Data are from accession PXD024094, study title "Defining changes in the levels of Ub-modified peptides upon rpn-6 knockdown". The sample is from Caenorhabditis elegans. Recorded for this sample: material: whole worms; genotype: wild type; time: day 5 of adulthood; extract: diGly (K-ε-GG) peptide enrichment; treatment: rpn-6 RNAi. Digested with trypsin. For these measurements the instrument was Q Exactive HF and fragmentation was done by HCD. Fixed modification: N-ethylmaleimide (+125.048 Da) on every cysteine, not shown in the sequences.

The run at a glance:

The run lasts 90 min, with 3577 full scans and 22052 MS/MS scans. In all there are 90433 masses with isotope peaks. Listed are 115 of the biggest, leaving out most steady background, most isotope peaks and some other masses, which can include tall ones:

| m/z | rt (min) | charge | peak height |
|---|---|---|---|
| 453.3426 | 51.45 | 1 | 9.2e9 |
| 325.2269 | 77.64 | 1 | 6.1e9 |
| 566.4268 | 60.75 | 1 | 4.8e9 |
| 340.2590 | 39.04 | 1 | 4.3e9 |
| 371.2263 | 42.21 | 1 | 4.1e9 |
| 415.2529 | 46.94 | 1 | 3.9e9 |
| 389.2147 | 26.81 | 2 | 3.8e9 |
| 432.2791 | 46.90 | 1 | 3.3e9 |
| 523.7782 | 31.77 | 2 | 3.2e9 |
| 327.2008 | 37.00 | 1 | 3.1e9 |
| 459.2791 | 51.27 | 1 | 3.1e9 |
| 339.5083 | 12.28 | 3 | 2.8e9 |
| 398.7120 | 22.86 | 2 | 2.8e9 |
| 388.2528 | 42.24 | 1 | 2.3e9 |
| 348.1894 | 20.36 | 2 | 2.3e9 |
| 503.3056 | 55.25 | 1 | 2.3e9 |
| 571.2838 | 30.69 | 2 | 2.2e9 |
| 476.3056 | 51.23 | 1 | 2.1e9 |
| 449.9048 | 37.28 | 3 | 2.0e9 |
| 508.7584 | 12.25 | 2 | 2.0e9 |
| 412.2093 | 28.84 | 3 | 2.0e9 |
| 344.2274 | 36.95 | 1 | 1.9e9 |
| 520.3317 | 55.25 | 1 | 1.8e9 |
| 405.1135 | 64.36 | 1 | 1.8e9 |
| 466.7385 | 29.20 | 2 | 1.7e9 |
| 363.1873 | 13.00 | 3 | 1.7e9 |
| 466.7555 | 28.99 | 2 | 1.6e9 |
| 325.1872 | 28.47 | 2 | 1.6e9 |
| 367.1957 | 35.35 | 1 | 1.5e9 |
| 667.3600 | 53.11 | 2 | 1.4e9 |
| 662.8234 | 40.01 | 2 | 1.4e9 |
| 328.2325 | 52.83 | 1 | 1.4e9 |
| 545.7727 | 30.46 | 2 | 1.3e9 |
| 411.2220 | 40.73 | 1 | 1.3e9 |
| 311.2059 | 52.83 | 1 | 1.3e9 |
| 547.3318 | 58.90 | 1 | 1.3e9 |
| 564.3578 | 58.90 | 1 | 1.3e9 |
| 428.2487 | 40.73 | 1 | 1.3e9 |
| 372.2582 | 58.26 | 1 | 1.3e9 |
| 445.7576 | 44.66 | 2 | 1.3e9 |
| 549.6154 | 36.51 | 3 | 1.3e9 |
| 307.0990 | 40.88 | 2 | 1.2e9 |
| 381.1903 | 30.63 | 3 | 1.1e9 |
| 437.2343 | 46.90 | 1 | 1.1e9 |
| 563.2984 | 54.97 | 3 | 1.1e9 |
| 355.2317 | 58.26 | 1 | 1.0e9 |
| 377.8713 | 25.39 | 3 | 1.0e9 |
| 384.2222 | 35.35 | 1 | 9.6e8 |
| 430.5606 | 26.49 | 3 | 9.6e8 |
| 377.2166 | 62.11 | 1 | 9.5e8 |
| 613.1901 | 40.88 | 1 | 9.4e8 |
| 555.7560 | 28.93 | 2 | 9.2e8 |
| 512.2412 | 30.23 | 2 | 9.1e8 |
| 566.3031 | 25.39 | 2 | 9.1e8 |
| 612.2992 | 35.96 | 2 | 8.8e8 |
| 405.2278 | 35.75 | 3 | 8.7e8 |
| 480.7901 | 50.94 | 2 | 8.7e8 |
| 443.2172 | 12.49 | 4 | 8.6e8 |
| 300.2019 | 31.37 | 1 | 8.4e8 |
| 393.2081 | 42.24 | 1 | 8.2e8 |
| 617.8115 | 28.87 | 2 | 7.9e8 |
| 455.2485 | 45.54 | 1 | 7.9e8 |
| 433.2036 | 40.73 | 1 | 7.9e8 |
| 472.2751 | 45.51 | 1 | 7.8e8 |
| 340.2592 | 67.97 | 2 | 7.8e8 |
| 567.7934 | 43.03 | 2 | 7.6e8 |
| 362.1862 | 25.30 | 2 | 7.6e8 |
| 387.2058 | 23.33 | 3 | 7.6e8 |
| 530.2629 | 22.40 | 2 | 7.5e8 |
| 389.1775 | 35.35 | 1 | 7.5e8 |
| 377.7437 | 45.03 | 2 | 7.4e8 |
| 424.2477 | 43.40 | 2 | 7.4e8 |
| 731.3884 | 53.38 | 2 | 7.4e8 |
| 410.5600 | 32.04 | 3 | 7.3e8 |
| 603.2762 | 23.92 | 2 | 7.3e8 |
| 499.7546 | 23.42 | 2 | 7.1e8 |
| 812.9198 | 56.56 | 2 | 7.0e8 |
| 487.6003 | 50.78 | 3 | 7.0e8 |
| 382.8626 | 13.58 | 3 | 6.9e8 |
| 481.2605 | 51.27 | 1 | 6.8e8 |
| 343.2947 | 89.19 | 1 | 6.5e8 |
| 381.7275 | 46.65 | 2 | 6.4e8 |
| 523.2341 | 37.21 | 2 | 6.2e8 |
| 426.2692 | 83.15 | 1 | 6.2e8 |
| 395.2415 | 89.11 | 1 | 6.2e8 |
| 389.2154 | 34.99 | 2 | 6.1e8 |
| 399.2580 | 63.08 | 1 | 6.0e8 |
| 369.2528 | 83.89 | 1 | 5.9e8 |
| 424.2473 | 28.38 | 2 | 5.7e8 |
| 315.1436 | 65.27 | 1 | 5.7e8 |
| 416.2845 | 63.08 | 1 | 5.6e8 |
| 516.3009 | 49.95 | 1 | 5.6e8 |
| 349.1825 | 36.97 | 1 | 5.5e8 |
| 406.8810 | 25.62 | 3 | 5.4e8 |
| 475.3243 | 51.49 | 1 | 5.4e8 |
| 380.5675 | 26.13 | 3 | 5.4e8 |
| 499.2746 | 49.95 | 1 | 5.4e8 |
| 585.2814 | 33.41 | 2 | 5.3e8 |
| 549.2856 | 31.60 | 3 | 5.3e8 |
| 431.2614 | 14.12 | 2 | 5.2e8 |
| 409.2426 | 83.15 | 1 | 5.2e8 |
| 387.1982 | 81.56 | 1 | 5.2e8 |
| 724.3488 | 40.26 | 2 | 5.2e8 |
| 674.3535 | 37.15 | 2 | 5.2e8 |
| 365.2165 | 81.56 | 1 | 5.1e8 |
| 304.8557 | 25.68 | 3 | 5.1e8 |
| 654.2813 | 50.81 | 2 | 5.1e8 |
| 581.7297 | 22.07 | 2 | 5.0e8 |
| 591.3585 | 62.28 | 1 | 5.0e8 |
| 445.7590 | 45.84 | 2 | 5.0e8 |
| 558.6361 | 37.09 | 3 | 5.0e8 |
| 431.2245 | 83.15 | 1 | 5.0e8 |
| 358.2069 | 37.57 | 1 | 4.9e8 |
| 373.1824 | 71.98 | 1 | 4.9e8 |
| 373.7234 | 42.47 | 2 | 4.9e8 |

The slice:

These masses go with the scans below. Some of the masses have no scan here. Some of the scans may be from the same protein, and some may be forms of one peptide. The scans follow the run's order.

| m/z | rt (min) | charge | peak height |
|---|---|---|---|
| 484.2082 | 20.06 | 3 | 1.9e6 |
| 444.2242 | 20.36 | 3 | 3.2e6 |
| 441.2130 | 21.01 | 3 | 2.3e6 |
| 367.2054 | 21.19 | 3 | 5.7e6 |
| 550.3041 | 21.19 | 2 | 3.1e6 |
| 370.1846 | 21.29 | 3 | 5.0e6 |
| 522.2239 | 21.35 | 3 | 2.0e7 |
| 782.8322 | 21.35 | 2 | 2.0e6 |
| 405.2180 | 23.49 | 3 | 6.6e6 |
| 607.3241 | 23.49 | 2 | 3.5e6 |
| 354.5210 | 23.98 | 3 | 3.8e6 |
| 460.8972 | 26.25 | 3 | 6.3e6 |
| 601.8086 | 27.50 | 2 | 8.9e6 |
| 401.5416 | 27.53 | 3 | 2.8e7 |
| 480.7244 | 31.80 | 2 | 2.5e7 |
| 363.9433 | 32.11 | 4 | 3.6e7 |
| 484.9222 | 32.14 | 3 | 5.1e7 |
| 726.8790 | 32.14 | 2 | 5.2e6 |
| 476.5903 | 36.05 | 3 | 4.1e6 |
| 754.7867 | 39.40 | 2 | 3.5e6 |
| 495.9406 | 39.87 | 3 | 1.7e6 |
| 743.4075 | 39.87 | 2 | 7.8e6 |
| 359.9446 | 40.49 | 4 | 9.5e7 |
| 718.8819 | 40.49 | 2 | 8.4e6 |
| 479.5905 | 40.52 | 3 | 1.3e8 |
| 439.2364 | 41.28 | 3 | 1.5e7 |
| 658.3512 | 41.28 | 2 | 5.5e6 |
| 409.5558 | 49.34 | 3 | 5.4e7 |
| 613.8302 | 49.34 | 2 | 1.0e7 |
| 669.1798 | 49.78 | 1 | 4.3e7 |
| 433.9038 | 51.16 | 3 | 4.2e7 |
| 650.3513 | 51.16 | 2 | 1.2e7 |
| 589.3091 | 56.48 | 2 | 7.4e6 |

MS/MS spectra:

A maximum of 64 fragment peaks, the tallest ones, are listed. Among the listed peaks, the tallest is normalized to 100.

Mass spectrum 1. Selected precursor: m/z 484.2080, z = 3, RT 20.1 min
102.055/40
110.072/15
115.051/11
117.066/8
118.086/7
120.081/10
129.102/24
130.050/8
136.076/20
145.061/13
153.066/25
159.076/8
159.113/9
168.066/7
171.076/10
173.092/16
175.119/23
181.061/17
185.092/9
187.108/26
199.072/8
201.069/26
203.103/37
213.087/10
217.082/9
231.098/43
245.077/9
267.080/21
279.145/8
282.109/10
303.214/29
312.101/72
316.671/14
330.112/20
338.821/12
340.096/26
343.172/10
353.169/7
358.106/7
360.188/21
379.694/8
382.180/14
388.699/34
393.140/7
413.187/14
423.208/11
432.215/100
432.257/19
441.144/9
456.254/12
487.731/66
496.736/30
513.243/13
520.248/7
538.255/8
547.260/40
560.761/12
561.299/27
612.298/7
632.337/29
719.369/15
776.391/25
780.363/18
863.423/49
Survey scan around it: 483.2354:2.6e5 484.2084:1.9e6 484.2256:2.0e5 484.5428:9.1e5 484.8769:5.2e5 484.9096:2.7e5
Fragment matches: 175.119 is y1; 303.214 is y2; 432.257 is y3; 561.299 is y4; 632.337 is y5; 316.671 is y5 2+; 719.369 is y6; 360.188 is y6 2+; 776.391 is y7; 388.699 is y7 2+; 863.423 is y8; 432.215 is y8 2+; 496.736 is y9 2+; 547.260 is y10 2+; 358.106 is b2; 379.694 is y7-H2O 2+; 423.208 is y8-H2O 2+; 487.731 is y9-H2O 2+; 538.255 is y10-H2O 2+; 340.096 is b2-H2O; 441.144 is b3-H2O; 102.055 is a1; 330.112 is a2; 117.066 is int(SG-CO); 145.061 is int(SG); 159.076 is int(SA); 199.072 is int(ES-H2O); 203.103 is int(TE-CO); 213.087 is int(TE-H2O); 217.082 is int(ES); 231.098 is int(TE)
Likeliest peptide: ECTESGSAEEKR
Conf.: 99%
Other candidates: -
Source protein: CCHC-type domain-containing protein (CELE_K08D12.3, Q966I7)

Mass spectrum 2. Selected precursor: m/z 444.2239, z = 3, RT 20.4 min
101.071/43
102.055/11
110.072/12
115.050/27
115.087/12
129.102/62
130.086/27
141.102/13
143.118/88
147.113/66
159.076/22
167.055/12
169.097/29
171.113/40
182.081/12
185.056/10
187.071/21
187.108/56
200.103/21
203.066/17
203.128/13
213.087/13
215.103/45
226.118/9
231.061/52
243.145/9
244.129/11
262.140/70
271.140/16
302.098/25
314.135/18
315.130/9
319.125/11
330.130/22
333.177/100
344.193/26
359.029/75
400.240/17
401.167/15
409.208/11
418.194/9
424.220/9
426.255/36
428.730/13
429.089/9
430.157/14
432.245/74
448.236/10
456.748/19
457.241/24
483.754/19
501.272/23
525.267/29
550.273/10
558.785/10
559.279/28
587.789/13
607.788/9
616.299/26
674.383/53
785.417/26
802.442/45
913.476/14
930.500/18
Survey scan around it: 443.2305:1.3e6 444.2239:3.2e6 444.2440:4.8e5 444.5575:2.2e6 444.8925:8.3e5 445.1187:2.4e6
Fragment matches: 147.113 is y1; 262.140 is y2; 333.177 is y3; 432.245 is y4; 674.383 is y5; 802.442 is y6; 930.500 is y7; 501.272 is y8 2+; 558.785 is y9 2+; 616.299 is y10 2+; 215.103 is b2; 330.130 is b3; 401.167 is b4; 129.102 is y1-H2O; 130.086 is y1-NH3; 244.129 is y2-H2O; 785.417 is y6-NH3; 913.476 is y7-NH3; 456.748 is y7-H2O 2+; 457.241 is y7-NH3 2+; 550.273 is y9-NH3 2+; 607.788 is y10-NH3 2+; 187.108 is a2; 143.118 is int(VA-CO); 159.076 is int(DA-CO); 171.113 is int(VA); 187.071 is int(DA); 200.103 is int(AQ); 203.066 is int(DD-CO); 231.061 is int(DD); 302.098 is int(DDA); 315.130 is int(DAQ); 430.157 is int(DDAQ); 101.071 is imm. Q
Likeliest peptide: VDDAQQK[+114.0429]VADK
Conf.: 99%
Other candidates: -
Source protein: 26S proteasome regulatory subunit 8 (rpt-6, Q9XTT9)

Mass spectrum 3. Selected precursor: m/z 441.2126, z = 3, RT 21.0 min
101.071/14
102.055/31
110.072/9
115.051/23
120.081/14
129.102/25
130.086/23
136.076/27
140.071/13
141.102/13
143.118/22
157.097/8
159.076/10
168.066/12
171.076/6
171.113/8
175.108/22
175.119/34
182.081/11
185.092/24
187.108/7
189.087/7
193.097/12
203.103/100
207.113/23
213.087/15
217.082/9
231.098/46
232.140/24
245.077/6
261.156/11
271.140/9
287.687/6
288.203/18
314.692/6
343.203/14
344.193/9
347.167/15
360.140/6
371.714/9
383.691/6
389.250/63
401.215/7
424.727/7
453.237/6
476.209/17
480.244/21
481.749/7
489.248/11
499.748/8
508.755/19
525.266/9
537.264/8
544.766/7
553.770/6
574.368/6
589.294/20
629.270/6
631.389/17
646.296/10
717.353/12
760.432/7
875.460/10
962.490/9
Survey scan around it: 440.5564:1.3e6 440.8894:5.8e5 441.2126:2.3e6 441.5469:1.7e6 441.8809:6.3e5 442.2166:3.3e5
Fragment matches: 175.119 is y1; 288.203 is y2; 389.250 is y3; 631.389 is y4; 760.432 is y5; 875.460 is y6; 962.490 is y7; 481.749 is y7 2+; 231.098 is b2; 360.140 is b3; 371.714 is y5-H2O 2+; 537.264 is y8-H2O 2+; 213.087 is b2-H2O; 203.103 is a2; 102.055 is imm. E
Likeliest peptide: TEESDEK[+114.0429]TLR
Conf.: 99%
Other candidates: -
Source protein: 26S proteasome regulatory subunit 8 (rpt-6, Q9XTT9)

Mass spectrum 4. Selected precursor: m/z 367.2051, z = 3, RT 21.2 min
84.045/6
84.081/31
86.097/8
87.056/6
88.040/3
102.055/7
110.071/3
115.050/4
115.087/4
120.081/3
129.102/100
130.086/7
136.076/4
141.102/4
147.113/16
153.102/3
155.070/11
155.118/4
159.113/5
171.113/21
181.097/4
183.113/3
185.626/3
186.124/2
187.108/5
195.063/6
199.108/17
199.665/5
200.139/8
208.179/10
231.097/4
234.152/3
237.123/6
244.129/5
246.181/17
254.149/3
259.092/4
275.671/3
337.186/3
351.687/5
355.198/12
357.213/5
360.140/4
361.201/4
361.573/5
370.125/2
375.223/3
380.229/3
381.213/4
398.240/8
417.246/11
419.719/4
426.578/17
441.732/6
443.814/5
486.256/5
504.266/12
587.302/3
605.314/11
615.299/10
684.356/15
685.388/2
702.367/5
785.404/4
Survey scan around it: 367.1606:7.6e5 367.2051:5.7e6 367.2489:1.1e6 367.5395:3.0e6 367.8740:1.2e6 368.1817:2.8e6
Fragment matches: 147.113 is y1; 246.181 is y2; 375.223 is y3; 504.266 is y4; 605.314 is y5; 702.367 is y6; 351.687 is y6 2+; 200.139 is b2; 398.240 is b4; 129.102 is y1-H2O; 130.086 is y1-NH3; 357.213 is y3-H2O; 486.256 is y4-H2O; 587.302 is y5-H2O; 684.356 is y6-H2O; 785.404 is y7-H2O; 441.732 is y8-H2O 2+; 183.113 is b2-NH3; 380.229 is b4-H2O; 381.213 is b4-NH3; 361.201 is parent-H2O 3+; 360.140 is int(TEE); 84.045 is imm. E-H2O; 84.081 is imm. K-NH3; 102.055 is imm. E
Likeliest peptide: AKPTPTEEVK
Conf.: 99%
Other candidates: -
Source protein: PERMeable eggshell (perm-4, O44144)

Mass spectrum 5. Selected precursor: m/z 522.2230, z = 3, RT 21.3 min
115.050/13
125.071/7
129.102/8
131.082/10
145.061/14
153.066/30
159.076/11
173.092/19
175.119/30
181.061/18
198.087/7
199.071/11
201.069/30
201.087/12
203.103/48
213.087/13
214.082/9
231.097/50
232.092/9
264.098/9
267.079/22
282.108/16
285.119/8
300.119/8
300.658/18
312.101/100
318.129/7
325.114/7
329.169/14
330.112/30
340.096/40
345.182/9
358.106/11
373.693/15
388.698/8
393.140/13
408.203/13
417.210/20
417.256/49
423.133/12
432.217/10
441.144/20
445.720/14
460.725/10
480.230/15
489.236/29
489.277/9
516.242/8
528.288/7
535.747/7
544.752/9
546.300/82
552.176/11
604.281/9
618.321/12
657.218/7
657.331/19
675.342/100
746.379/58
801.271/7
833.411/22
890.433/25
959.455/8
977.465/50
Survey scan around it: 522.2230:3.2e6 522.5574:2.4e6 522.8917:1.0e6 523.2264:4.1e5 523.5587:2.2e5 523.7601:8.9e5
Against scan 1, this peptide measures about 114.04 Da heavier. Recurring here: that scan's b2 and y1. Shifted by that mass, divided by the ion's charge: that scan's y2 to 417.256, y3 to 546.300, y4 to 675.342, y5 to 746.379, y5 2+ to 373.693.
Fragment matches: 175.119 is y1; 417.256 is y2; 546.300 is y3; 675.342 is y4; 746.379 is y5; 373.693 is y5 2+; 833.411 is y6; 417.210 is y6 2+; 890.433 is y7; 445.720 is y7 2+; 977.465 is y8; 489.236 is y8 2+; 604.281 is y10 2+; 358.106 is b2; 528.288 is y3-H2O; 657.331 is y4-H2O; 329.169 is y4-H2O 2+; 408.203 is y6-H2O 2+; 959.455 is y8-H2O; 480.230 is y8-H2O 2+; 544.752 is y9-H2O 2+; 340.096 is b2-H2O; 441.144 is b3-H2O; 657.218 is b5-H2O; 801.271 is b7-H2O; 330.112 is a2; 131.082 is int(SA-CO); 145.061 is int(SG); 159.076 is int(SA); 173.092 is int(AE-CO); 201.087 is int(AE); 203.103 is int(TE-CO); 213.087 is int(TE-H2O); 214.082 is int(SGS-H2O); 231.097 is int(TE); 232.092 is int(SGS); 300.119 is int(TES-H2O); 318.129 is int(TES)
Likeliest peptide: ECTESGSAEEK[+114.0429]R
Conf.: 99%
Other candidates: -
Source protein: CCHC-type domain-containing protein (CELE_K08D12.3, Q966I7)

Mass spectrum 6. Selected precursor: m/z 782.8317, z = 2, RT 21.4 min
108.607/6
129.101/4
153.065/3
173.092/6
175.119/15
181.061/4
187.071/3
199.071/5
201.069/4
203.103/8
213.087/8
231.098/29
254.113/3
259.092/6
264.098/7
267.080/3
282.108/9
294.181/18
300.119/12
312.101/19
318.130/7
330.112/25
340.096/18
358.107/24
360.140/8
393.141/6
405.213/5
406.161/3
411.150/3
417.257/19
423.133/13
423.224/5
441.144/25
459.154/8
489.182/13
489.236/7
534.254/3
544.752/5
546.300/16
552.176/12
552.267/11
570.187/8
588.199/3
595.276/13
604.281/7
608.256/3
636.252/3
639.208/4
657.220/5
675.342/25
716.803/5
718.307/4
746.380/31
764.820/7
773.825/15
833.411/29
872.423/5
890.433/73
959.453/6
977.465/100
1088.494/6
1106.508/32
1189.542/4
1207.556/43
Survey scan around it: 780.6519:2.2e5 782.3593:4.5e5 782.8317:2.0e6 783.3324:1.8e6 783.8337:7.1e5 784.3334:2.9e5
The same neutral mass as scan 5, at another charge and at about the same time. Recurring here: that scan's y3, y4, y5, y6, y7, y8, y8 2+ and y10 2+.
Fragment matches: 175.119 is y1; 417.257 is y2; 546.300 is y3; 675.342 is y4; 746.380 is y5; 833.411 is y6; 890.433 is y7; 977.465 is y8; 489.236 is y8 2+; 1106.508 is y9; 1207.556 is y10; 604.281 is y10 2+; 718.307 is y11 2+; 358.107 is b2; 459.154 is b3; 588.199 is b4; 872.423 is y7-H2O; 959.453 is y8-H2O; 1088.494 is y9-H2O; 544.752 is y9-H2O 2+; 1189.542 is y10-H2O; 595.276 is y10-H2O 2+; 340.096 is b2-H2O; 441.144 is b3-H2O; 570.187 is b4-H2O; 657.220 is b5-H2O; 330.112 is a2; 773.825 is parent-H2O 2+; 203.103 is int(TE-CO); 213.087 is int(TE-H2O); 231.098 is int(TE); 259.092 is int(EE); 300.119 is int(TES-H2O); 318.130 is int(TES)
Likeliest peptide: ECTESGSAEEK[+114.0429]R
Conf.: 99%
Other candidates: -
Source protein: CCHC-type domain-containing protein (CELE_K08D12.3, Q966I7)

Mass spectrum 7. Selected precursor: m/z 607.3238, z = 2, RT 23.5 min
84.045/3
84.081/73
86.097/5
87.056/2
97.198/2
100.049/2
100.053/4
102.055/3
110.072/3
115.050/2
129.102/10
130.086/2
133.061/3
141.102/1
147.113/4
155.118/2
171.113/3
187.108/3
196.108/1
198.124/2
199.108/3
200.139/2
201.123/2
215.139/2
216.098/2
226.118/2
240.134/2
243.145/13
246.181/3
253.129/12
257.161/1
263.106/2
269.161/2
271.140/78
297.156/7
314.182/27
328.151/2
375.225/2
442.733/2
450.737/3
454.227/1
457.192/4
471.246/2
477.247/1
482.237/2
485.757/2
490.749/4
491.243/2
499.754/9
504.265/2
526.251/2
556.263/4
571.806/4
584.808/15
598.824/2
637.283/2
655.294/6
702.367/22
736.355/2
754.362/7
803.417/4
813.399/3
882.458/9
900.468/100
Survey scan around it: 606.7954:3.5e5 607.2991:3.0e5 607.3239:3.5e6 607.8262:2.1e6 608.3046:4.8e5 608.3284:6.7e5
Compared with scan 4, the neutral mass is about 114.04 Da heavier. Shared peaks include that scan's y1, y2, y3, y4 and y6. Shifted by that mass: that scan's b2 to 314.182.
Fragment matches: 147.113 is y1; 246.181 is y2; 375.225 is y3; 504.265 is y4; 702.367 is y6; 803.417 is y7; 900.468 is y8; 450.737 is y8 2+; 571.806 is y9 2+; 314.182 is b2; 129.102 is y1-H2O; 130.086 is y1-NH3; 882.458 is y8-H2O; 297.156 is b2-NH3; 328.151 is int(PTE); 457.192 is int(PTEE); 526.251 is int(PTPTE); 556.263 is int(PTEEV); 655.294 is int(PTPTEE); 84.045 is imm. E-H2O; 84.081 is imm. K-NH3; 102.055 is imm. E
Likeliest peptide: AK[+114.0429]PTPTEEVK
Conf.: 99%
Other candidates: -
Source protein: PERMeable eggshell (perm-4, O44144)

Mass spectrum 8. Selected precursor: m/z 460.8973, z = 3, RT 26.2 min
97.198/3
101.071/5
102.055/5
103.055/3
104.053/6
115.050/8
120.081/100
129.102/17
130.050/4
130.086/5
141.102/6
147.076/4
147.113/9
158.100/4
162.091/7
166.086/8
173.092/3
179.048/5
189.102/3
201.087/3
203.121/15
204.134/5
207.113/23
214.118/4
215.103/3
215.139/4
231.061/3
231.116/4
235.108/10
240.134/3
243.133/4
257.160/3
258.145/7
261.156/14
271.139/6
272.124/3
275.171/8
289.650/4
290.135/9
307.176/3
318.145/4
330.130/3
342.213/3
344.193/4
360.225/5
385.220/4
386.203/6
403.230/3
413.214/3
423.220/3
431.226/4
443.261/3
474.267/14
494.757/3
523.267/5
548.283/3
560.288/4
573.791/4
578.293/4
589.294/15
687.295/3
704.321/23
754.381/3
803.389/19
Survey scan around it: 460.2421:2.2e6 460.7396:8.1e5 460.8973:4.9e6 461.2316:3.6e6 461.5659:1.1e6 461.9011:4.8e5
Fragment matches: 147.113 is y1; 275.171 is y2; 403.230 is y3; 474.267 is y4; 589.294 is y5; 704.321 is y6; 803.389 is y7; 523.267 is y8 2+; 573.791 is y9 2+; 235.108 is b2; 578.293 is b4; 289.650 is b4 2+; 129.102 is y1-H2O; 130.086 is y1-NH3; 257.160 is y2-H2O; 258.145 is y2-NH3; 385.220 is y3-H2O; 386.203 is y3-NH3; 687.295 is y6-NH3; 318.145 is b3-H2O; 560.288 is b4-H2O; 207.113 is a2; 215.103 is int(VD); 231.061 is int(DD); 330.130 is int(VDD); 342.213 is int(K[+114.0429]V); 344.193 is int(TK[+114.0429]); 413.214 is int(STK[+114.0429]-H2O); 431.226 is int(STK[+114.0429]); 443.261 is int(TK[+114.0429]V); 101.071 is imm. Q; 120.081 is imm. F
Likeliest peptide: FSTK[+114.0429]VDDAQQK
Conf.: 99%
Other candidates: -
Source protein: 26S proteasome regulatory subunit 8 (rpt-6, Q9XTT9)

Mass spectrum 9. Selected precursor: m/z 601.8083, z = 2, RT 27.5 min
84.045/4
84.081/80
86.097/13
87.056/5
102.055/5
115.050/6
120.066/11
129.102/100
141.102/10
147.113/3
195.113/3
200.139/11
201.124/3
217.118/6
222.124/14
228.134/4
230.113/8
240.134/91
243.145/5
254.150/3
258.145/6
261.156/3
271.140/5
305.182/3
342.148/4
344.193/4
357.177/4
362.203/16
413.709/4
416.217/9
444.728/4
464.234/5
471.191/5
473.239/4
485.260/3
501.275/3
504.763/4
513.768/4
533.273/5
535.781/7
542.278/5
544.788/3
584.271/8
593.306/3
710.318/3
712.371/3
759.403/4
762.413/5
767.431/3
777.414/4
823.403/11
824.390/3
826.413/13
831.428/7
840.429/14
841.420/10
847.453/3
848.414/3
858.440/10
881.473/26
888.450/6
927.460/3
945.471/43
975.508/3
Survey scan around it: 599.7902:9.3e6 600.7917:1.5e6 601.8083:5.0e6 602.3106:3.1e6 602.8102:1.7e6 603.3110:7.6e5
Fragment matches: 120.066 is y1; 362.203 is y2; 848.414 is y6; 945.471 is y7; 473.239 is y7 2+; 258.145 is b2; 841.420 is b7; 542.278 is b8 2+; 344.193 is y2-H2O; 881.473 is y7-CH4SO; 927.460 is y7-H2O; 464.234 is y7-H2O 2+; 240.134 is b2-H2O; 710.318 is b6-H2O; 777.414 is b7-CH4SO; 823.403 is b7-H2O; 824.390 is b7-NH3; 533.273 is b8-H2O 2+; 102.055 is a1; 342.148 is int(PPM[+15.9949]); 471.191 is int(PPM[+15.9949]E); 584.271 is int(PPM[+15.9949]EL); 826.413 is int(PPM[+15.9949]ELK[+114.0429]); 84.045 is imm. E-H2O; 84.081 is imm. K-NH3; 86.097 is imm. L/I
Likeliest peptide: EKPPM[+15.9949]ELK[+114.0429]T
Conf.: 95%
Other candidates: -
Source protein: RING-type domain-containing protein (CELE_F43C11.7, Q9U5C1)

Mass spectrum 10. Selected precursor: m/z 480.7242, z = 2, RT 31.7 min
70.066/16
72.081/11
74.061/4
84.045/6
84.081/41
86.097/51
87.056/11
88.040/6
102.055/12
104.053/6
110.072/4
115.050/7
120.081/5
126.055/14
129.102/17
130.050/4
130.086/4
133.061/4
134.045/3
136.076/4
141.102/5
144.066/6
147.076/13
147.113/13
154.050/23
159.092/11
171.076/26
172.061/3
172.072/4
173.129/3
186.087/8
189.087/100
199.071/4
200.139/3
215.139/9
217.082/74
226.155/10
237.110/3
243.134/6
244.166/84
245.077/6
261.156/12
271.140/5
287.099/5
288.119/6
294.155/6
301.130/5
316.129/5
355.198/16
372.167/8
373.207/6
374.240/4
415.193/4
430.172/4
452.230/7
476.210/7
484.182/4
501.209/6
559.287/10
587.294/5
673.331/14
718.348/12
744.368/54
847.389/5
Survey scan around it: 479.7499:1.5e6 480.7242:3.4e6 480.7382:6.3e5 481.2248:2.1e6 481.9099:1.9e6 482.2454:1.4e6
Fragment matches: 147.113 is y1; 244.166 is y2; 373.207 is y3; 559.287 is y4; 673.331 is y5; 744.368 is y6; 217.082 is b2; 288.119 is b3; 129.102 is y1-H2O; 130.086 is y1-NH3; 226.155 is y2-H2O; 355.198 is y3-H2O; 271.140 is y4-H2O 2+; 199.071 is b2-H2O; 189.087 is a2; 186.087 is int(AN); 301.130 is int(NW); 316.129 is int(WE); 372.167 is int(ANW); 430.172 is int(NWE); 501.209 is int(EANW); 70.066 is imm. P; 84.045 is imm. E-H2O; 84.081 is imm. K-NH3; 87.056 is imm. N; 102.055 is imm. E; 159.092 is imm. W
Likeliest peptide: SEANWEPK
Conf.: 99%
Other candidates: -
Source protein: PERMeable eggshell (perm-4, O44144)

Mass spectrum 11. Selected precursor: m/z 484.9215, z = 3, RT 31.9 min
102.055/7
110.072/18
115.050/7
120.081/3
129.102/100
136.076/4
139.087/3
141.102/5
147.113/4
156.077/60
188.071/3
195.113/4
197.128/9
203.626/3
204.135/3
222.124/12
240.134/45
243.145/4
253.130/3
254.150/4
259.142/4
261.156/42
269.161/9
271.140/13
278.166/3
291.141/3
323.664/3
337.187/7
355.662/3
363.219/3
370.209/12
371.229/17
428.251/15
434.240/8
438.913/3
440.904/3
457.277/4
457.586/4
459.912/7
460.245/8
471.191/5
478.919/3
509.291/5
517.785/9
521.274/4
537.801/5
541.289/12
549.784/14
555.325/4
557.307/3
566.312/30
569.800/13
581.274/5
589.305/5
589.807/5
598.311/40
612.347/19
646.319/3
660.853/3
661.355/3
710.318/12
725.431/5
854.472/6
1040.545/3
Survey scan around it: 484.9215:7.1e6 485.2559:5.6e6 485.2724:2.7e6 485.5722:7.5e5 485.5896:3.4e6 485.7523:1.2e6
Against scan 9, the neutral mass is about 250.14 Da heavier. Shifted by that mass, divided by the ion's charge: that scan's y1 to 370.209 (y3 here), y2 to 612.347 (y4 here), y7 2+ to 598.311 (y9 2+ here).
Fragment matches: 156.077 is y1; 269.161 is y2; 370.209 is y3; 612.347 is y4; 725.431 is y5; 363.219 is y5 2+; 854.472 is y6; 549.784 is y8 2+; 598.311 is y9 2+; 517.785 is y8-CH4SO 2+; 566.312 is y9-CH4SO 2+; 589.305 is y9-H2O 2+; 240.134 is b2-H2O; 337.187 is b3-H2O; 434.240 is b4-H2O; 581.274 is b5-H2O; 291.141 is b5-H2O 2+; 710.318 is b6-H2O; 355.662 is b6-H2O 2+; 102.055 is a1; 478.919 is parent-H2O 3+; 195.113 is int(PP); 457.277 is int(LK[+114.0429]T); 471.191 is int(PPM[+15.9949]E); 110.072 is imm. H; 589.807 is y9-H2O 2+ isotope
Likeliest peptide: EKPPM[+15.9949]ELK[+114.0429]TLH
Conf.: 98%
Other candidates: -
Source protein: RING-type domain-containing protein (CELE_F43C11.7, Q9U5C1)

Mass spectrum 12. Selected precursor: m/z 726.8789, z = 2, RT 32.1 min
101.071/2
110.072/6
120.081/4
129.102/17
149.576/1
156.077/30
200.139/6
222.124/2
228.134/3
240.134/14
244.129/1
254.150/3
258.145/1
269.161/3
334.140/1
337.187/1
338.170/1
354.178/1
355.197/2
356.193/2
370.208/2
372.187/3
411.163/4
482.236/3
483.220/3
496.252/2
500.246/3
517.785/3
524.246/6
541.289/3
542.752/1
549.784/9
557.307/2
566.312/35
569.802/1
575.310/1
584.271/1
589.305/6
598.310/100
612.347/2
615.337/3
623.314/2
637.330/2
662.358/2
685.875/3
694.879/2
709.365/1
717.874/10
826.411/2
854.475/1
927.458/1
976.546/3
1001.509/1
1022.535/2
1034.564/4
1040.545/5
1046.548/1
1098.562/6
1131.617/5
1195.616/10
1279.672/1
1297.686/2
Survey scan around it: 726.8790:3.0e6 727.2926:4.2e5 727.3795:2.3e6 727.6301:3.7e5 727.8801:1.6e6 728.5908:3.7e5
The same neutral mass as scan 11, at another charge and at about the same time. Recurring here: scan 11's y1, y2, y3, y4, y6, y8 2+ and y9 2+.
Fragment matches: 156.077 is y1; 269.161 is y2; 370.208 is y3; 612.347 is y4; 854.475 is y6; 1001.509 is y7; 1098.562 is y8; 549.784 is y8 2+; 1195.616 is y9; 598.310 is y9 2+; 662.358 is y10 2+; 258.145 is b2; 355.197 is b3; 1297.686 is b10; 1034.564 is y8-CH4SO; 517.785 is y8-CH4SO 2+; 1131.617 is y9-CH4SO; 566.312 is y9-CH4SO 2+; 589.305 is y9-H2O 2+; 240.134 is b2-H2O; 337.187 is b3-H2O; 338.170 is b3-NH3; 1279.672 is b10-H2O; 694.879 is parent-CH4SO 2+; 717.874 is parent-H2O 2+; 584.271 is int(PPM[+15.9949]EL); 826.411 is int(PPM[+15.9949]ELK[+114.0429]); 110.072 is imm. H
Likeliest peptide: EKPPM[+15.9949]ELK[+114.0429]TLH
Conf.: 98%
Other candidates: -
Source protein: RING-type domain-containing protein (CELE_F43C11.7, Q9U5C1)

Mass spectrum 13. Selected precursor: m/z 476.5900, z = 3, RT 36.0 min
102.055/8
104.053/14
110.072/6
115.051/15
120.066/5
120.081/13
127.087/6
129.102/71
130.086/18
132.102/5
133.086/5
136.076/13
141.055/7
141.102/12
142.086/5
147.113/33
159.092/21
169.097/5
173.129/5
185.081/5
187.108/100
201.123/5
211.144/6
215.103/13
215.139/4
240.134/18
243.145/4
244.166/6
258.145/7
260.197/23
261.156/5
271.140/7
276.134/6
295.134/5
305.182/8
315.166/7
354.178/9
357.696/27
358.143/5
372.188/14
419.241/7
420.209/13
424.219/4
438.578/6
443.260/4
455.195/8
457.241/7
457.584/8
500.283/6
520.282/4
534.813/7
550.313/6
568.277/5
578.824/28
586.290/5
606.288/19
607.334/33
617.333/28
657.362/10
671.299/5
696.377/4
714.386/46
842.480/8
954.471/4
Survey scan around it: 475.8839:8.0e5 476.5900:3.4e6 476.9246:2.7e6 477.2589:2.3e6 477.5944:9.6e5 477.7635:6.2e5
Fragment matches: 147.113 is y1; 260.197 is y2; 520.282 is y4; 617.333 is y5; 842.480 is y7; 607.334 is y9 2+; 215.103 is b2; 457.241 is b3; 357.696 is b5 2+; 129.102 is y1-H2O; 130.086 is y1-NH3; 568.277 is b4-H2O; 187.108 is a2; 714.386 is parent 2+; 240.134 is int(EK-H2O); 258.145 is int(EK); 354.178 is int(K[+114.0429]E-H2O); 358.143 is int(PME); 372.188 is int(K[+114.0429]E); 455.195 is int(PPME); 500.283 is int(K[+114.0429]EK); 102.055 is imm. E; 104.053 is imm. M
Likeliest peptide: DVK[+114.0429]EKPPMELK
Conf.: 98%
Other candidates: -
Source protein: RING-type domain-containing protein (CELE_F43C11.7, Q9U5C1)

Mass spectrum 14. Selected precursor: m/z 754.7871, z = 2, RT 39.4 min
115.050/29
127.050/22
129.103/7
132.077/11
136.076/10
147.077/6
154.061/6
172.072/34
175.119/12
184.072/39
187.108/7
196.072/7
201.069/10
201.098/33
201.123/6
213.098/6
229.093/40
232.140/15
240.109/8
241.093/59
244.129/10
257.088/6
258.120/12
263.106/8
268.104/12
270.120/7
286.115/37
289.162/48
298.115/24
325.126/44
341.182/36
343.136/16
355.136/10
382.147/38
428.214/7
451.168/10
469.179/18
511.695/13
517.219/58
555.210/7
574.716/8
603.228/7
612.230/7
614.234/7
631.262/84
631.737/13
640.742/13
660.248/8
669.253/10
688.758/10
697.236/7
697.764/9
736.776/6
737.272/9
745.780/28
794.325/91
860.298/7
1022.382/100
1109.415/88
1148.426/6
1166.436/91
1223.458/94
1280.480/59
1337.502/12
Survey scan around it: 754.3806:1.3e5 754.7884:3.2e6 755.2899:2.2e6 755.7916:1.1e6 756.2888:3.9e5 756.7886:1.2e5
Fragment matches: 175.119 is y1; 232.140 is y2; 289.162 is y3; 517.219 is y4; 631.262 is y5; 794.325 is y6; 1022.382 is y7; 511.695 is y7 2+; 1109.415 is y8; 555.210 is y8 2+; 1166.436 is y9; 1223.458 is y10; 612.230 is y10 2+; 1280.480 is y11; 640.742 is y11 2+; 1337.502 is y12; 669.253 is y12 2+; 697.764 is y13 2+; 115.050 is b2; 172.072 is b3; 229.093 is b4; 286.115 is b5; 343.136 is b6; 614.234 is y5-NH3; 1148.426 is y9-H2O; 574.716 is y9-H2O 2+; 603.228 is y10-H2O 2+; 631.737 is y11-H2O 2+; 660.248 is y12-H2O 2+; 688.758 is y13-H2O 2+; 154.061 is b3-H2O; 268.104 is b5-H2O; 325.126 is b6-H2O; 382.147 is b7-H2O; 469.179 is b8-H2O; 697.236 is b9-H2O; 860.298 is b10-H2O; 201.098 is a4; 258.120 is a5; 745.780 is parent-H2O 2+; 136.076 is imm. Y
Likeliest peptide: GGGGGGGSCYNCGGR
Conf.: 99%
Other candidates: -
Source protein: CCHC-type domain-containing protein (CELE_K08D12.3, Q966I7)

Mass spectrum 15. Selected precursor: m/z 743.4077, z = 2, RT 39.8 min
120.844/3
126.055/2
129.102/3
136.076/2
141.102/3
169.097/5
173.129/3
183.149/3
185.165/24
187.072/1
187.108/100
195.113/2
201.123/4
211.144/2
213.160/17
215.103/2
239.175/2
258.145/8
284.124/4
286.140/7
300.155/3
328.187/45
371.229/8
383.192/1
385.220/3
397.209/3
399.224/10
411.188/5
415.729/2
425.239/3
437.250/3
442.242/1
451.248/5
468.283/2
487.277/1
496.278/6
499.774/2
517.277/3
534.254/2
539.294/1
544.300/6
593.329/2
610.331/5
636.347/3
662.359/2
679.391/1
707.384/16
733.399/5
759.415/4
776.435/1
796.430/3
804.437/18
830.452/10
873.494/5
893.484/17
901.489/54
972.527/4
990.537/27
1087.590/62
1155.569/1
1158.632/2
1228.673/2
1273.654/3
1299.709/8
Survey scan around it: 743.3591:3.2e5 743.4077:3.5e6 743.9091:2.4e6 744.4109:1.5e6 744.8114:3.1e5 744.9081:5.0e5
Fragment matches: 187.108 is y2; 258.145 is y3; 796.430 is y7; 893.484 is y8; 990.537 is y9; 1087.590 is y10; 544.300 is y10 2+; 1158.632 is y11; 1273.654 is y12; 213.160 is b2; 328.187 is b3; 399.224 is b4; 496.278 is b5; 593.329 is b6; 1228.673 is b11; 1299.709 is b12; 169.097 is y2-H2O; 185.165 is a2; 371.229 is a4; 468.283 is a5; 187.072 is int(DA); 195.113 is int(PP); 215.103 is int(VD); 284.124 is int(DAP); 286.140 is int(VDA); 383.192 is int(VDAP); 385.220 is int(K[+114.0429]AA); 442.242 is int(QK[+114.0429]A); 517.277 is int(PPPPQ); 539.294 is int(PQK[+114.0429]A); 610.331 is int(PQK[+114.0429]AA); 636.347 is int(PPQK[+114.0429]A); 662.359 is int(PPPQK[+114.0429]); 707.384 is int(PPQK[+114.0429]AA); 733.399 is int(PPPQK[+114.0429]A); 759.415 is int(PPPPQK[+114.0429])
Likeliest peptide: IVDAPPPPQK[+114.0429]AAPA
Conf.: 99%
Other candidates: -
Source protein: Eukaryotic translation initiation factor 3 30 kDa subunit (eif-3.j, Q9XWP7)

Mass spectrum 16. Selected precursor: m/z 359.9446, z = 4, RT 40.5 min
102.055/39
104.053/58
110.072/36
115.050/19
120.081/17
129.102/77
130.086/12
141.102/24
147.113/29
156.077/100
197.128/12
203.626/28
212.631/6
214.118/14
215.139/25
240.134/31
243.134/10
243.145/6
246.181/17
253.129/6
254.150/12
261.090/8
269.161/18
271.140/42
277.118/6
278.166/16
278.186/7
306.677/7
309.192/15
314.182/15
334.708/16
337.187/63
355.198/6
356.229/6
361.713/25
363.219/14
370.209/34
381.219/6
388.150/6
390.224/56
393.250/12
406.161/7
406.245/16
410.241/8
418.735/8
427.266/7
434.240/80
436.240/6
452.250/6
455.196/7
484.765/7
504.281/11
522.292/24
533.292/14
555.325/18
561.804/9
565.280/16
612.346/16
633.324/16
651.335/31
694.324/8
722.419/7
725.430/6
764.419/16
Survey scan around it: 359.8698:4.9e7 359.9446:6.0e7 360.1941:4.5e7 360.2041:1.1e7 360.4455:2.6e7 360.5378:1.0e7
Compared with scan 11, this peptide measures about 15.99 Da lighter. The peaks in common include that scan's y1, y2, y3, y4, y5 and y5 2+.
Fragment matches: 156.077 is y1; 269.161 is y2; 370.209 is y3; 612.346 is y4; 306.677 is y4 2+; 725.430 is y5; 363.219 is y5 2+; 355.198 is b3; 452.250 is b4; 418.735 is y6-H2O 2+; 240.134 is b2-H2O; 337.187 is b3-H2O; 434.240 is b4-H2O; 565.280 is b5-H2O; 694.324 is b6-H2O; 102.055 is a1; 197.128 is int(TL-H2O); 215.139 is int(TL); 243.134 is int(EL); 261.090 is int(ME); 356.229 is int(LK[+114.0429]); 455.196 is int(PPME); 104.053 is imm. M; 110.072 is imm. H
Likeliest peptide: EKPPMELK[+114.0429]TLH
Conf.: 99%
Other candidates: -
Source protein: RING-type domain-containing protein (CELE_F43C11.7, Q9U5C1)

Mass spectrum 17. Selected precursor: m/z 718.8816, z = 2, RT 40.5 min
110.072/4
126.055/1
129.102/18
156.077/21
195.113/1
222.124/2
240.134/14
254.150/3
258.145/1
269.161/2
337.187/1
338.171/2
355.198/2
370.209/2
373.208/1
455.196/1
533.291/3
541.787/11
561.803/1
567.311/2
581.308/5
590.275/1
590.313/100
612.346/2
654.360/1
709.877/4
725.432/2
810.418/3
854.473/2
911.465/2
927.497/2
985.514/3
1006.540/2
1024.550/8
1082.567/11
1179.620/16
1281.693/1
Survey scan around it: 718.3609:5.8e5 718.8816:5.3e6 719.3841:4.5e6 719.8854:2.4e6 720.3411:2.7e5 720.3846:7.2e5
The same neutral mass as scan 16, at another charge and at about the same time. The peaks in common include that scan's b3, y1, y2, y3, y4 and y5.
Fragment matches: 156.077 is y1; 269.161 is y2; 370.209 is y3; 612.346 is y4; 725.432 is y5; 854.473 is y6; 985.514 is y7; 1082.567 is y8; 541.787 is y8 2+; 1179.620 is y9; 590.313 is y9 2+; 654.360 is y10 2+; 258.145 is b2; 355.198 is b3; 1281.693 is b10; 581.308 is y9-H2O 2+; 240.134 is b2-H2O; 337.187 is b3-H2O; 338.171 is b3-NH3; 709.877 is parent-H2O 2+; 195.113 is int(PP); 455.196 is int(PPME); 810.418 is int(PPMELK[+114.0429]); 110.072 is imm. H
Likeliest peptide: EKPPMELK[+114.0429]TLH
Conf.: 99%
Other candidates: -
Source protein: RING-type domain-containing protein (CELE_F43C11.7, Q9U5C1)

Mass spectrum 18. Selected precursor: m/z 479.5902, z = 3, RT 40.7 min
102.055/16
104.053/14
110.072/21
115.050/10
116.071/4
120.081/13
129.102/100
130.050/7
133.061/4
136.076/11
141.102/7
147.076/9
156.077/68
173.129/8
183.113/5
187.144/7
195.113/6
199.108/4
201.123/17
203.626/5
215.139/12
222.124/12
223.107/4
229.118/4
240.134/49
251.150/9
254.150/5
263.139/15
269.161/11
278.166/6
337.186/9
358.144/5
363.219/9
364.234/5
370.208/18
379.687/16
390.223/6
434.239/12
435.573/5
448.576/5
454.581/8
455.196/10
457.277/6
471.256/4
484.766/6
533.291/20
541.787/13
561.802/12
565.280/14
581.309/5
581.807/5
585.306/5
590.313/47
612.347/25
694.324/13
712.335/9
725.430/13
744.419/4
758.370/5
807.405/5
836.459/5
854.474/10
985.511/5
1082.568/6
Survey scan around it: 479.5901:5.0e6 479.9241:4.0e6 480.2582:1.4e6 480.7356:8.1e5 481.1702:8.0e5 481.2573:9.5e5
Same neutral mass as scan 17, at another charge and at about the same time. The peaks in common include that scan's y3, y4, y5, y6, y7, y8, y8 2+ and y9 2+.
Fragment matches: 156.077 is y1; 269.161 is y2; 370.208 is y3; 612.347 is y4; 725.430 is y5; 363.219 is y5 2+; 854.474 is y6; 985.511 is y7; 1082.568 is y8; 541.787 is y8 2+; 590.313 is y9 2+; 712.335 is b6; 251.150 is y2-H2O; 836.459 is y6-H2O; 581.309 is y9-H2O 2+; 240.134 is b2-H2O; 337.186 is b3-H2O; 434.239 is b4-H2O; 565.280 is b5-H2O; 694.324 is b6-H2O; 807.405 is b7-H2O; 102.055 is a1; 187.144 is int(TL-CO); 195.113 is int(PP); 215.139 is int(TL); 358.144 is int(PME); 455.196 is int(PPME); 457.277 is int(LK[+114.0429]T); 104.053 is imm. M; 110.072 is imm. H; 581.807 is y9-H2O 2+ isotope
Likeliest peptide: EKPPMELK[+114.0429]TLH
Conf.: 99%
Other candidates: -
Source protein: RING-type domain-containing protein (CELE_F43C11.7, Q9U5C1)

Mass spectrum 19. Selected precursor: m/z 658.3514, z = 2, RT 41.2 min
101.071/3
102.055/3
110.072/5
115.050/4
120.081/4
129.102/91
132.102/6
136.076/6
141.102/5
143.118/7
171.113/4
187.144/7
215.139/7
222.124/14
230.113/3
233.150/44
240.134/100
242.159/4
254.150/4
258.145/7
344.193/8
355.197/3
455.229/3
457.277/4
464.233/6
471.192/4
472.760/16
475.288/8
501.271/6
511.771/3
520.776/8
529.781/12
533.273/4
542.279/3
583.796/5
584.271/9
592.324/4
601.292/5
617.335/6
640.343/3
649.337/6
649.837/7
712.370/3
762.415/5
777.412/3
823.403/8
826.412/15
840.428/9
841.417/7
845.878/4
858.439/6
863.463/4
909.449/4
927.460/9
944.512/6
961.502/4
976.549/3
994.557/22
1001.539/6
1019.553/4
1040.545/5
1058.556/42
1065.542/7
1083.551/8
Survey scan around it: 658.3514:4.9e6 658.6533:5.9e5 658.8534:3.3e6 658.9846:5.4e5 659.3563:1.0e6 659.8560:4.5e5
Relative to scan 9, this peptide measures about 113.09 Da heavier. Recurring here: scan 9's b2, b7 and b8 2+. Moved by the same mass, divided by the ion's charge: scan 9's y1 to 233.150 (y2 here), y2 to 475.288 (y3 here), y6 to 961.502 (y7 here), y7 to 1058.556 (y8 here), y7 2+ to 529.781 (y8 2+ here).
Fragment matches: 132.102 is y1; 233.150 is y2; 475.288 is y3; 961.502 is y7; 1058.556 is y8; 529.781 is y8 2+; 258.145 is b2; 355.197 is b3; 841.417 is b7; 1083.551 is b8; 542.279 is b8 2+; 215.139 is y2-H2O; 457.277 is y3-H2O; 994.557 is y8-CH4SO; 1040.545 is y8-H2O; 520.776 is y8-H2O 2+; 240.134 is b2-H2O; 777.412 is b7-CH4SO; 823.403 is b7-H2O; 1019.553 is b8-CH4SO; 1065.542 is b8-H2O; 533.273 is b8-H2O 2+; 583.796 is b9-H2O 2+; 102.055 is a1; 649.837 is parent-NH3 2+; 344.193 is int(K[+114.0429]T); 471.192 is int(PPM[+15.9949]E); 584.271 is int(PPM[+15.9949]EL); 826.412 is int(PPM[+15.9949]ELK[+114.0429])
Likeliest peptide: EKPPM[+15.9949]ELK[+114.0429]TL
Conf.: 95%
Other candidates: -
Source protein: RING-type domain-containing protein (CELE_F43C11.7, Q9U5C1)

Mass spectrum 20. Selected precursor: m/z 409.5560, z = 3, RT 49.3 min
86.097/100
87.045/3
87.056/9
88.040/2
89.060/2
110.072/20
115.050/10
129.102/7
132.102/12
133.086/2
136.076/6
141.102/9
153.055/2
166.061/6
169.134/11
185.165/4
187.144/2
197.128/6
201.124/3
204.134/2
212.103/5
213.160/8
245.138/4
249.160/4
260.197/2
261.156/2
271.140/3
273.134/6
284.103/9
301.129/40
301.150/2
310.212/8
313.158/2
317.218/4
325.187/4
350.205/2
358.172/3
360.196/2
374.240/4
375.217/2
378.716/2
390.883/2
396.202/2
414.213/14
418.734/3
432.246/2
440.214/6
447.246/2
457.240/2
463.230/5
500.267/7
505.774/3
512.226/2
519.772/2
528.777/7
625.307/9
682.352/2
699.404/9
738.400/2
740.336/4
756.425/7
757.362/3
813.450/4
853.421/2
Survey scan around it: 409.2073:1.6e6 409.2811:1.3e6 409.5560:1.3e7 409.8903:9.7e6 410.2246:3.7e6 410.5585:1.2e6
Fragment matches: 132.102 is y1; 374.240 is y2; 245.138 is y3 2+; 813.450 is y6; 414.213 is b3; 625.307 is b5; 313.158 is b5 2+; 738.400 is b6; 853.421 is b7; 396.202 is b3-H2O; 249.160 is a2; 212.103 is int(PN); 273.134 is int(YH-CO); 301.129 is int(YH); 325.187 is int(PNI); 358.172 is int(DK[+114.0429]); 440.214 is int(PNID); 512.226 is int(YHPN); 682.352 is int(PNIDK[+114.0429]); 86.097 is imm. L/I; 87.056 is imm. N; 88.040 is imm. D; 110.072 is imm. H; 136.076 is imm. Y
Likeliest peptide: IYHPNIDK[+114.0429]L
Conf.: 98%
Other candidates: -
Source protein: Ubiquitin-conjugating enzyme E2 13 (ubc-13, Q95XX0)

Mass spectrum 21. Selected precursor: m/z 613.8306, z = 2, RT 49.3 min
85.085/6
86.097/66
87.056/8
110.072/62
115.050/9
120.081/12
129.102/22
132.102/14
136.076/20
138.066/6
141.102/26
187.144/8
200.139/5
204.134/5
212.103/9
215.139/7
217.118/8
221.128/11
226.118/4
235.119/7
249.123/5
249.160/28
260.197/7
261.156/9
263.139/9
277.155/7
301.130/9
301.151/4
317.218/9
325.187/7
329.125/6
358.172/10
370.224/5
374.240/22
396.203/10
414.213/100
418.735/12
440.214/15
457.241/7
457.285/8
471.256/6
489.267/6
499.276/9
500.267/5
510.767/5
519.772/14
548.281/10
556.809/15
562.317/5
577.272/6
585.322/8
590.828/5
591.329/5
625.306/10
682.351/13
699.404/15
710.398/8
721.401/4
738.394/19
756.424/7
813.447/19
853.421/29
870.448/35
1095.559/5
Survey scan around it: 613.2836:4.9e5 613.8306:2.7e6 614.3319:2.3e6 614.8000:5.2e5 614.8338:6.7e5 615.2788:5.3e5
Same neutral mass as scan 20, at another charge and at about the same time. The peaks in common include scan 20's b3, b5, b6, b7, y1, y2 and y6.
Fragment matches: 132.102 is y1; 374.240 is y2; 489.267 is y3; 813.447 is y6; 277.155 is b2; 414.213 is b3; 625.306 is b5; 738.394 is b6; 853.421 is b7; 1095.559 is b8; 548.281 is b8 2+; 471.256 is y3-H2O; 585.322 is y4-NH3; 396.203 is b3-H2O; 249.160 is a2; 710.398 is a6; 212.103 is int(PN); 235.119 is int(HP); 301.130 is int(YH); 325.187 is int(PNI); 358.172 is int(DK[+114.0429]); 440.214 is int(PNID); 682.351 is int(PNIDK[+114.0429]); 86.097 is imm. L/I; 87.056 is imm. N; 110.072 is imm. H; 136.076 is imm. Y
Likeliest peptide: IYHPNIDK[+114.0429]L
Conf.: 99%
Other candidates: -
Source protein: Ubiquitin-conjugating enzyme E2 13 (ubc-13, Q95XX0)

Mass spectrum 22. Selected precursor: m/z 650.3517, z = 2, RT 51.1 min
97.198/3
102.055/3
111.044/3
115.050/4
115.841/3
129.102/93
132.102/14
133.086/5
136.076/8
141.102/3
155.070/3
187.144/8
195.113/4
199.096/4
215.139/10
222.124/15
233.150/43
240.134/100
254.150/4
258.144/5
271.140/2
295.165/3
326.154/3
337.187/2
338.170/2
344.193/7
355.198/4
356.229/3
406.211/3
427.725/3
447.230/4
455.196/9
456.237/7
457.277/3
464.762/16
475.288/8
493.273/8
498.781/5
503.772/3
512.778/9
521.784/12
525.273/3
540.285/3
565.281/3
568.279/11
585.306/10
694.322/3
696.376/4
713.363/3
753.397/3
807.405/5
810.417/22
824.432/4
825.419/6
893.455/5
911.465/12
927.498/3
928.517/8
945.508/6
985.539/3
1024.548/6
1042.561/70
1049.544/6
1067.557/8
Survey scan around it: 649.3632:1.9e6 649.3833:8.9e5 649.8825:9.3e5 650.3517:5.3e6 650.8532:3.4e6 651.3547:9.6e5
Compared with scan 19, the neutral mass is about 16.00 Da lighter. Shared peaks include scan 19's b2, b3, y1, y2 and y3. Shifted by that mass, divided by the ion's charge: scan 19's b7 to 825.419, b8 to 1067.557, y7 to 945.508, y8 to 1042.561, y8 2+ to 521.784.
Fragment matches: 132.102 is y1; 233.150 is y2; 475.288 is y3; 945.508 is y7; 1042.561 is y8; 521.784 is y8 2+; 258.144 is b2; 355.198 is b3; 825.419 is b7; 1067.557 is b8; 215.139 is y2-H2O; 457.277 is y3-H2O; 927.498 is y7-H2O; 1024.548 is y8-H2O; 512.778 is y8-H2O 2+; 240.134 is b2-H2O; 337.187 is b3-H2O; 338.170 is b3-NH3; 565.281 is b5-H2O; 694.322 is b6-H2O; 807.405 is b7-H2O; 1049.544 is b8-H2O; 525.273 is b8-H2O 2+; 102.055 is a1; 195.113 is int(PP); 326.154 is int(PPM); 344.193 is int(K[+114.0429]T); 356.229 is int(LK[+114.0429]); 455.196 is int(PPME); 568.279 is int(PPMEL); 713.363 is int(PMELK[+114.0429]); 810.417 is int(PPMELK[+114.0429])
Likeliest peptide: EKPPMELK[+114.0429]TL
Conf.: 99%
Other candidates: -
Source protein: RING-type domain-containing protein (CELE_F43C11.7, Q9U5C1)

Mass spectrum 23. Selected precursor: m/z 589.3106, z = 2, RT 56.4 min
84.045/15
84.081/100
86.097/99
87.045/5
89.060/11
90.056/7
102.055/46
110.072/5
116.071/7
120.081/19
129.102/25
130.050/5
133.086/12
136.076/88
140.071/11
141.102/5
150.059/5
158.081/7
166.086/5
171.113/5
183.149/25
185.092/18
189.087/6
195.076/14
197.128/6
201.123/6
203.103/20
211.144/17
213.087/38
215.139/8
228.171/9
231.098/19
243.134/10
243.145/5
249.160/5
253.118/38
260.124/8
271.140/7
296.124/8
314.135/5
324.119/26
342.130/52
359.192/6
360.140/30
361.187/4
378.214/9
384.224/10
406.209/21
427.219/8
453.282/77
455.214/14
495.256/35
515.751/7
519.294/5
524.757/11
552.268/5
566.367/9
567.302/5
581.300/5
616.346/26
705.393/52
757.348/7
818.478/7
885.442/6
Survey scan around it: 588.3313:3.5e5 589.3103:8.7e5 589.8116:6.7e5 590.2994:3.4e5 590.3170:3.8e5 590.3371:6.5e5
Fragment matches: 90.056 is y1; 253.118 is y2; 495.256 is y3; 705.393 is y5; 818.478 is y6; 231.098 is b2; 360.140 is b3; 213.087 is b2-H2O; 342.130 is b3-H2O; 455.214 is b4-H2O; 552.268 is b5-H2O; 102.055 is a1; 203.103 is a2; 183.149 is int(LP-CO); 211.144 is int(LP); 215.139 is int(EL-CO); 243.134 is int(EL); 378.214 is int(K[+114.0429]Y-CO); 406.209 is int(K[+114.0429]Y); 453.282 is int(PIK[+114.0429]); 519.294 is int(IK[+114.0429]Y); 566.367 is int(LPIK[+114.0429]); 616.346 is int(PIK[+114.0429]Y); 84.045 is imm. E-H2O; 86.097 is imm. L/I; 136.076 is imm. Y
Likeliest peptide: ETELPIK[+114.0429]YA
Conf.: 99%
Other candidates: -
Source protein: Probable serine--tRNA ligase, cytoplasmic (sars-1, Q18678)

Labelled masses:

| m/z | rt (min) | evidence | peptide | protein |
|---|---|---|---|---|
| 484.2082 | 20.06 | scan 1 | ECTESGSAEEKR | CCHC-type domain-containing protein (Q966I7) |
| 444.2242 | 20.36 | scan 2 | VDDAQQK[+114.0429]VADK | rpt-6 |
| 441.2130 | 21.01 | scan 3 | TEESDEK[+114.0429]TLR | rpt-6 |
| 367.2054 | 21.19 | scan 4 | AKPTPTEEVK | perm-4 |
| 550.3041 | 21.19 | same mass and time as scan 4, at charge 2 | AKPTPTEEVK | perm-4 |
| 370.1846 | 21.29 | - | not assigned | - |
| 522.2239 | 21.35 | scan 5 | ECTESGSAEEK[+114.0429]R | CCHC-type domain-containing protein (Q966I7) |
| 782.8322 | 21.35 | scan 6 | ECTESGSAEEK[+114.0429]R | CCHC-type domain-containing protein (Q966I7) |
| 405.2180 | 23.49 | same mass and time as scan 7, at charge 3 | AK[+114.0429]PTPTEEVK | perm-4 |
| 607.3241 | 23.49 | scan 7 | AK[+114.0429]PTPTEEVK | perm-4 |
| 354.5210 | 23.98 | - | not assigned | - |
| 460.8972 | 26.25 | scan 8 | FSTK[+114.0429]VDDAQQK | rpt-6 |
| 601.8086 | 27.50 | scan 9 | EKPPM[+15.9949]ELK[+114.0429]T | RING-type domain-containing protein (Q9U5C1) |
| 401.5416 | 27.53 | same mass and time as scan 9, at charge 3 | EKPPM[+15.9949]ELK[+114.0429]T | RING-type domain-containing protein (Q9U5C1) |
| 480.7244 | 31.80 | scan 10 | SEANWEPK | perm-4 |
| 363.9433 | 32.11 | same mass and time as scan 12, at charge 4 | EKPPM[+15.9949]ELK[+114.0429]TLH | RING-type domain-containing protein (Q9U5C1) |
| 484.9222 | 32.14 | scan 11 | EKPPM[+15.9949]ELK[+114.0429]TLH | RING-type domain-containing protein (Q9U5C1) |
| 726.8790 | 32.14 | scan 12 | EKPPM[+15.9949]ELK[+114.0429]TLH | RING-type domain-containing protein (Q9U5C1) |
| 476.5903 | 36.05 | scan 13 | DVK[+114.0429]EKPPMELK | RING-type domain-containing protein (Q9U5C1) |
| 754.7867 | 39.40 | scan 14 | GGGGGGGSCYNCGGR | CCHC-type domain-containing protein (Q966I7) |
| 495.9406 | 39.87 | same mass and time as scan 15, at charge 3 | IVDAPPPPQK[+114.0429]AAPA | eif-3.j |
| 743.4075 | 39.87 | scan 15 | IVDAPPPPQK[+114.0429]AAPA | eif-3.j |
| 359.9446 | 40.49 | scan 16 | EKPPMELK[+114.0429]TLH | RING-type domain-containing protein (Q9U5C1) |
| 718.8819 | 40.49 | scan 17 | EKPPMELK[+114.0429]TLH | RING-type domain-containing protein (Q9U5C1) |
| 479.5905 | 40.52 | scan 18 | EKPPMELK[+114.0429]TLH | RING-type domain-containing protein (Q9U5C1) |
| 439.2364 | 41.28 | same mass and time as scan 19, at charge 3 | EKPPM[+15.9949]ELK[+114.0429]TL | RING-type domain-containing protein (Q9U5C1) |
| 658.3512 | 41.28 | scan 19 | EKPPM[+15.9949]ELK[+114.0429]TL | RING-type domain-containing protein (Q9U5C1) |
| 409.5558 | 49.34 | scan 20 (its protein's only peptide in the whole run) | IYHPNIDK[+114.0429]L | ubc-13 (rests on one peptide) |
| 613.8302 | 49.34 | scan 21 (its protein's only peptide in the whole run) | IYHPNIDK[+114.0429]L | ubc-13 (rests on one peptide) |
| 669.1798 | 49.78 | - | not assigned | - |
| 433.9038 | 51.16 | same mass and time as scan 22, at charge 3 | EKPPMELK[+114.0429]TL | RING-type domain-containing protein (Q9U5C1) |
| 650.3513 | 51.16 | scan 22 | EKPPMELK[+114.0429]TL | RING-type domain-containing protein (Q9U5C1) |
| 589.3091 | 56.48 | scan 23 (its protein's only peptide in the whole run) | ETELPIK[+114.0429]YA | sars-1 (rests on one peptide) |

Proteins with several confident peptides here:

- Scans 1, 5, 6 and 14: 2 peptides of CCHC-type domain-containing protein (CELE_K08D12.3, Q966I7). These scans cover residues 61-75 and 121-132 of its 151 residues.
- Scans 2, 3 and 8: 3 peptides of 26S proteasome regulatory subunit 8 (rpt-6, Q9XTT9). These scans cover residues 22-31 and 34-48 of its 416 residues.
- Scans 4, 7 and 10: 2 peptides of PERMeable eggshell (perm-4, O44144). These scans cover residues 18-27 and 195-202 of its 331 residues.
- Scans 9, 11, 12, 13, 16, 17, 18, 19 and 22: 4 peptides of RING-type domain-containing protein (CELE_F43C11.7, Q9U5C1). These scans cover residues 270-283 of its 295 residues.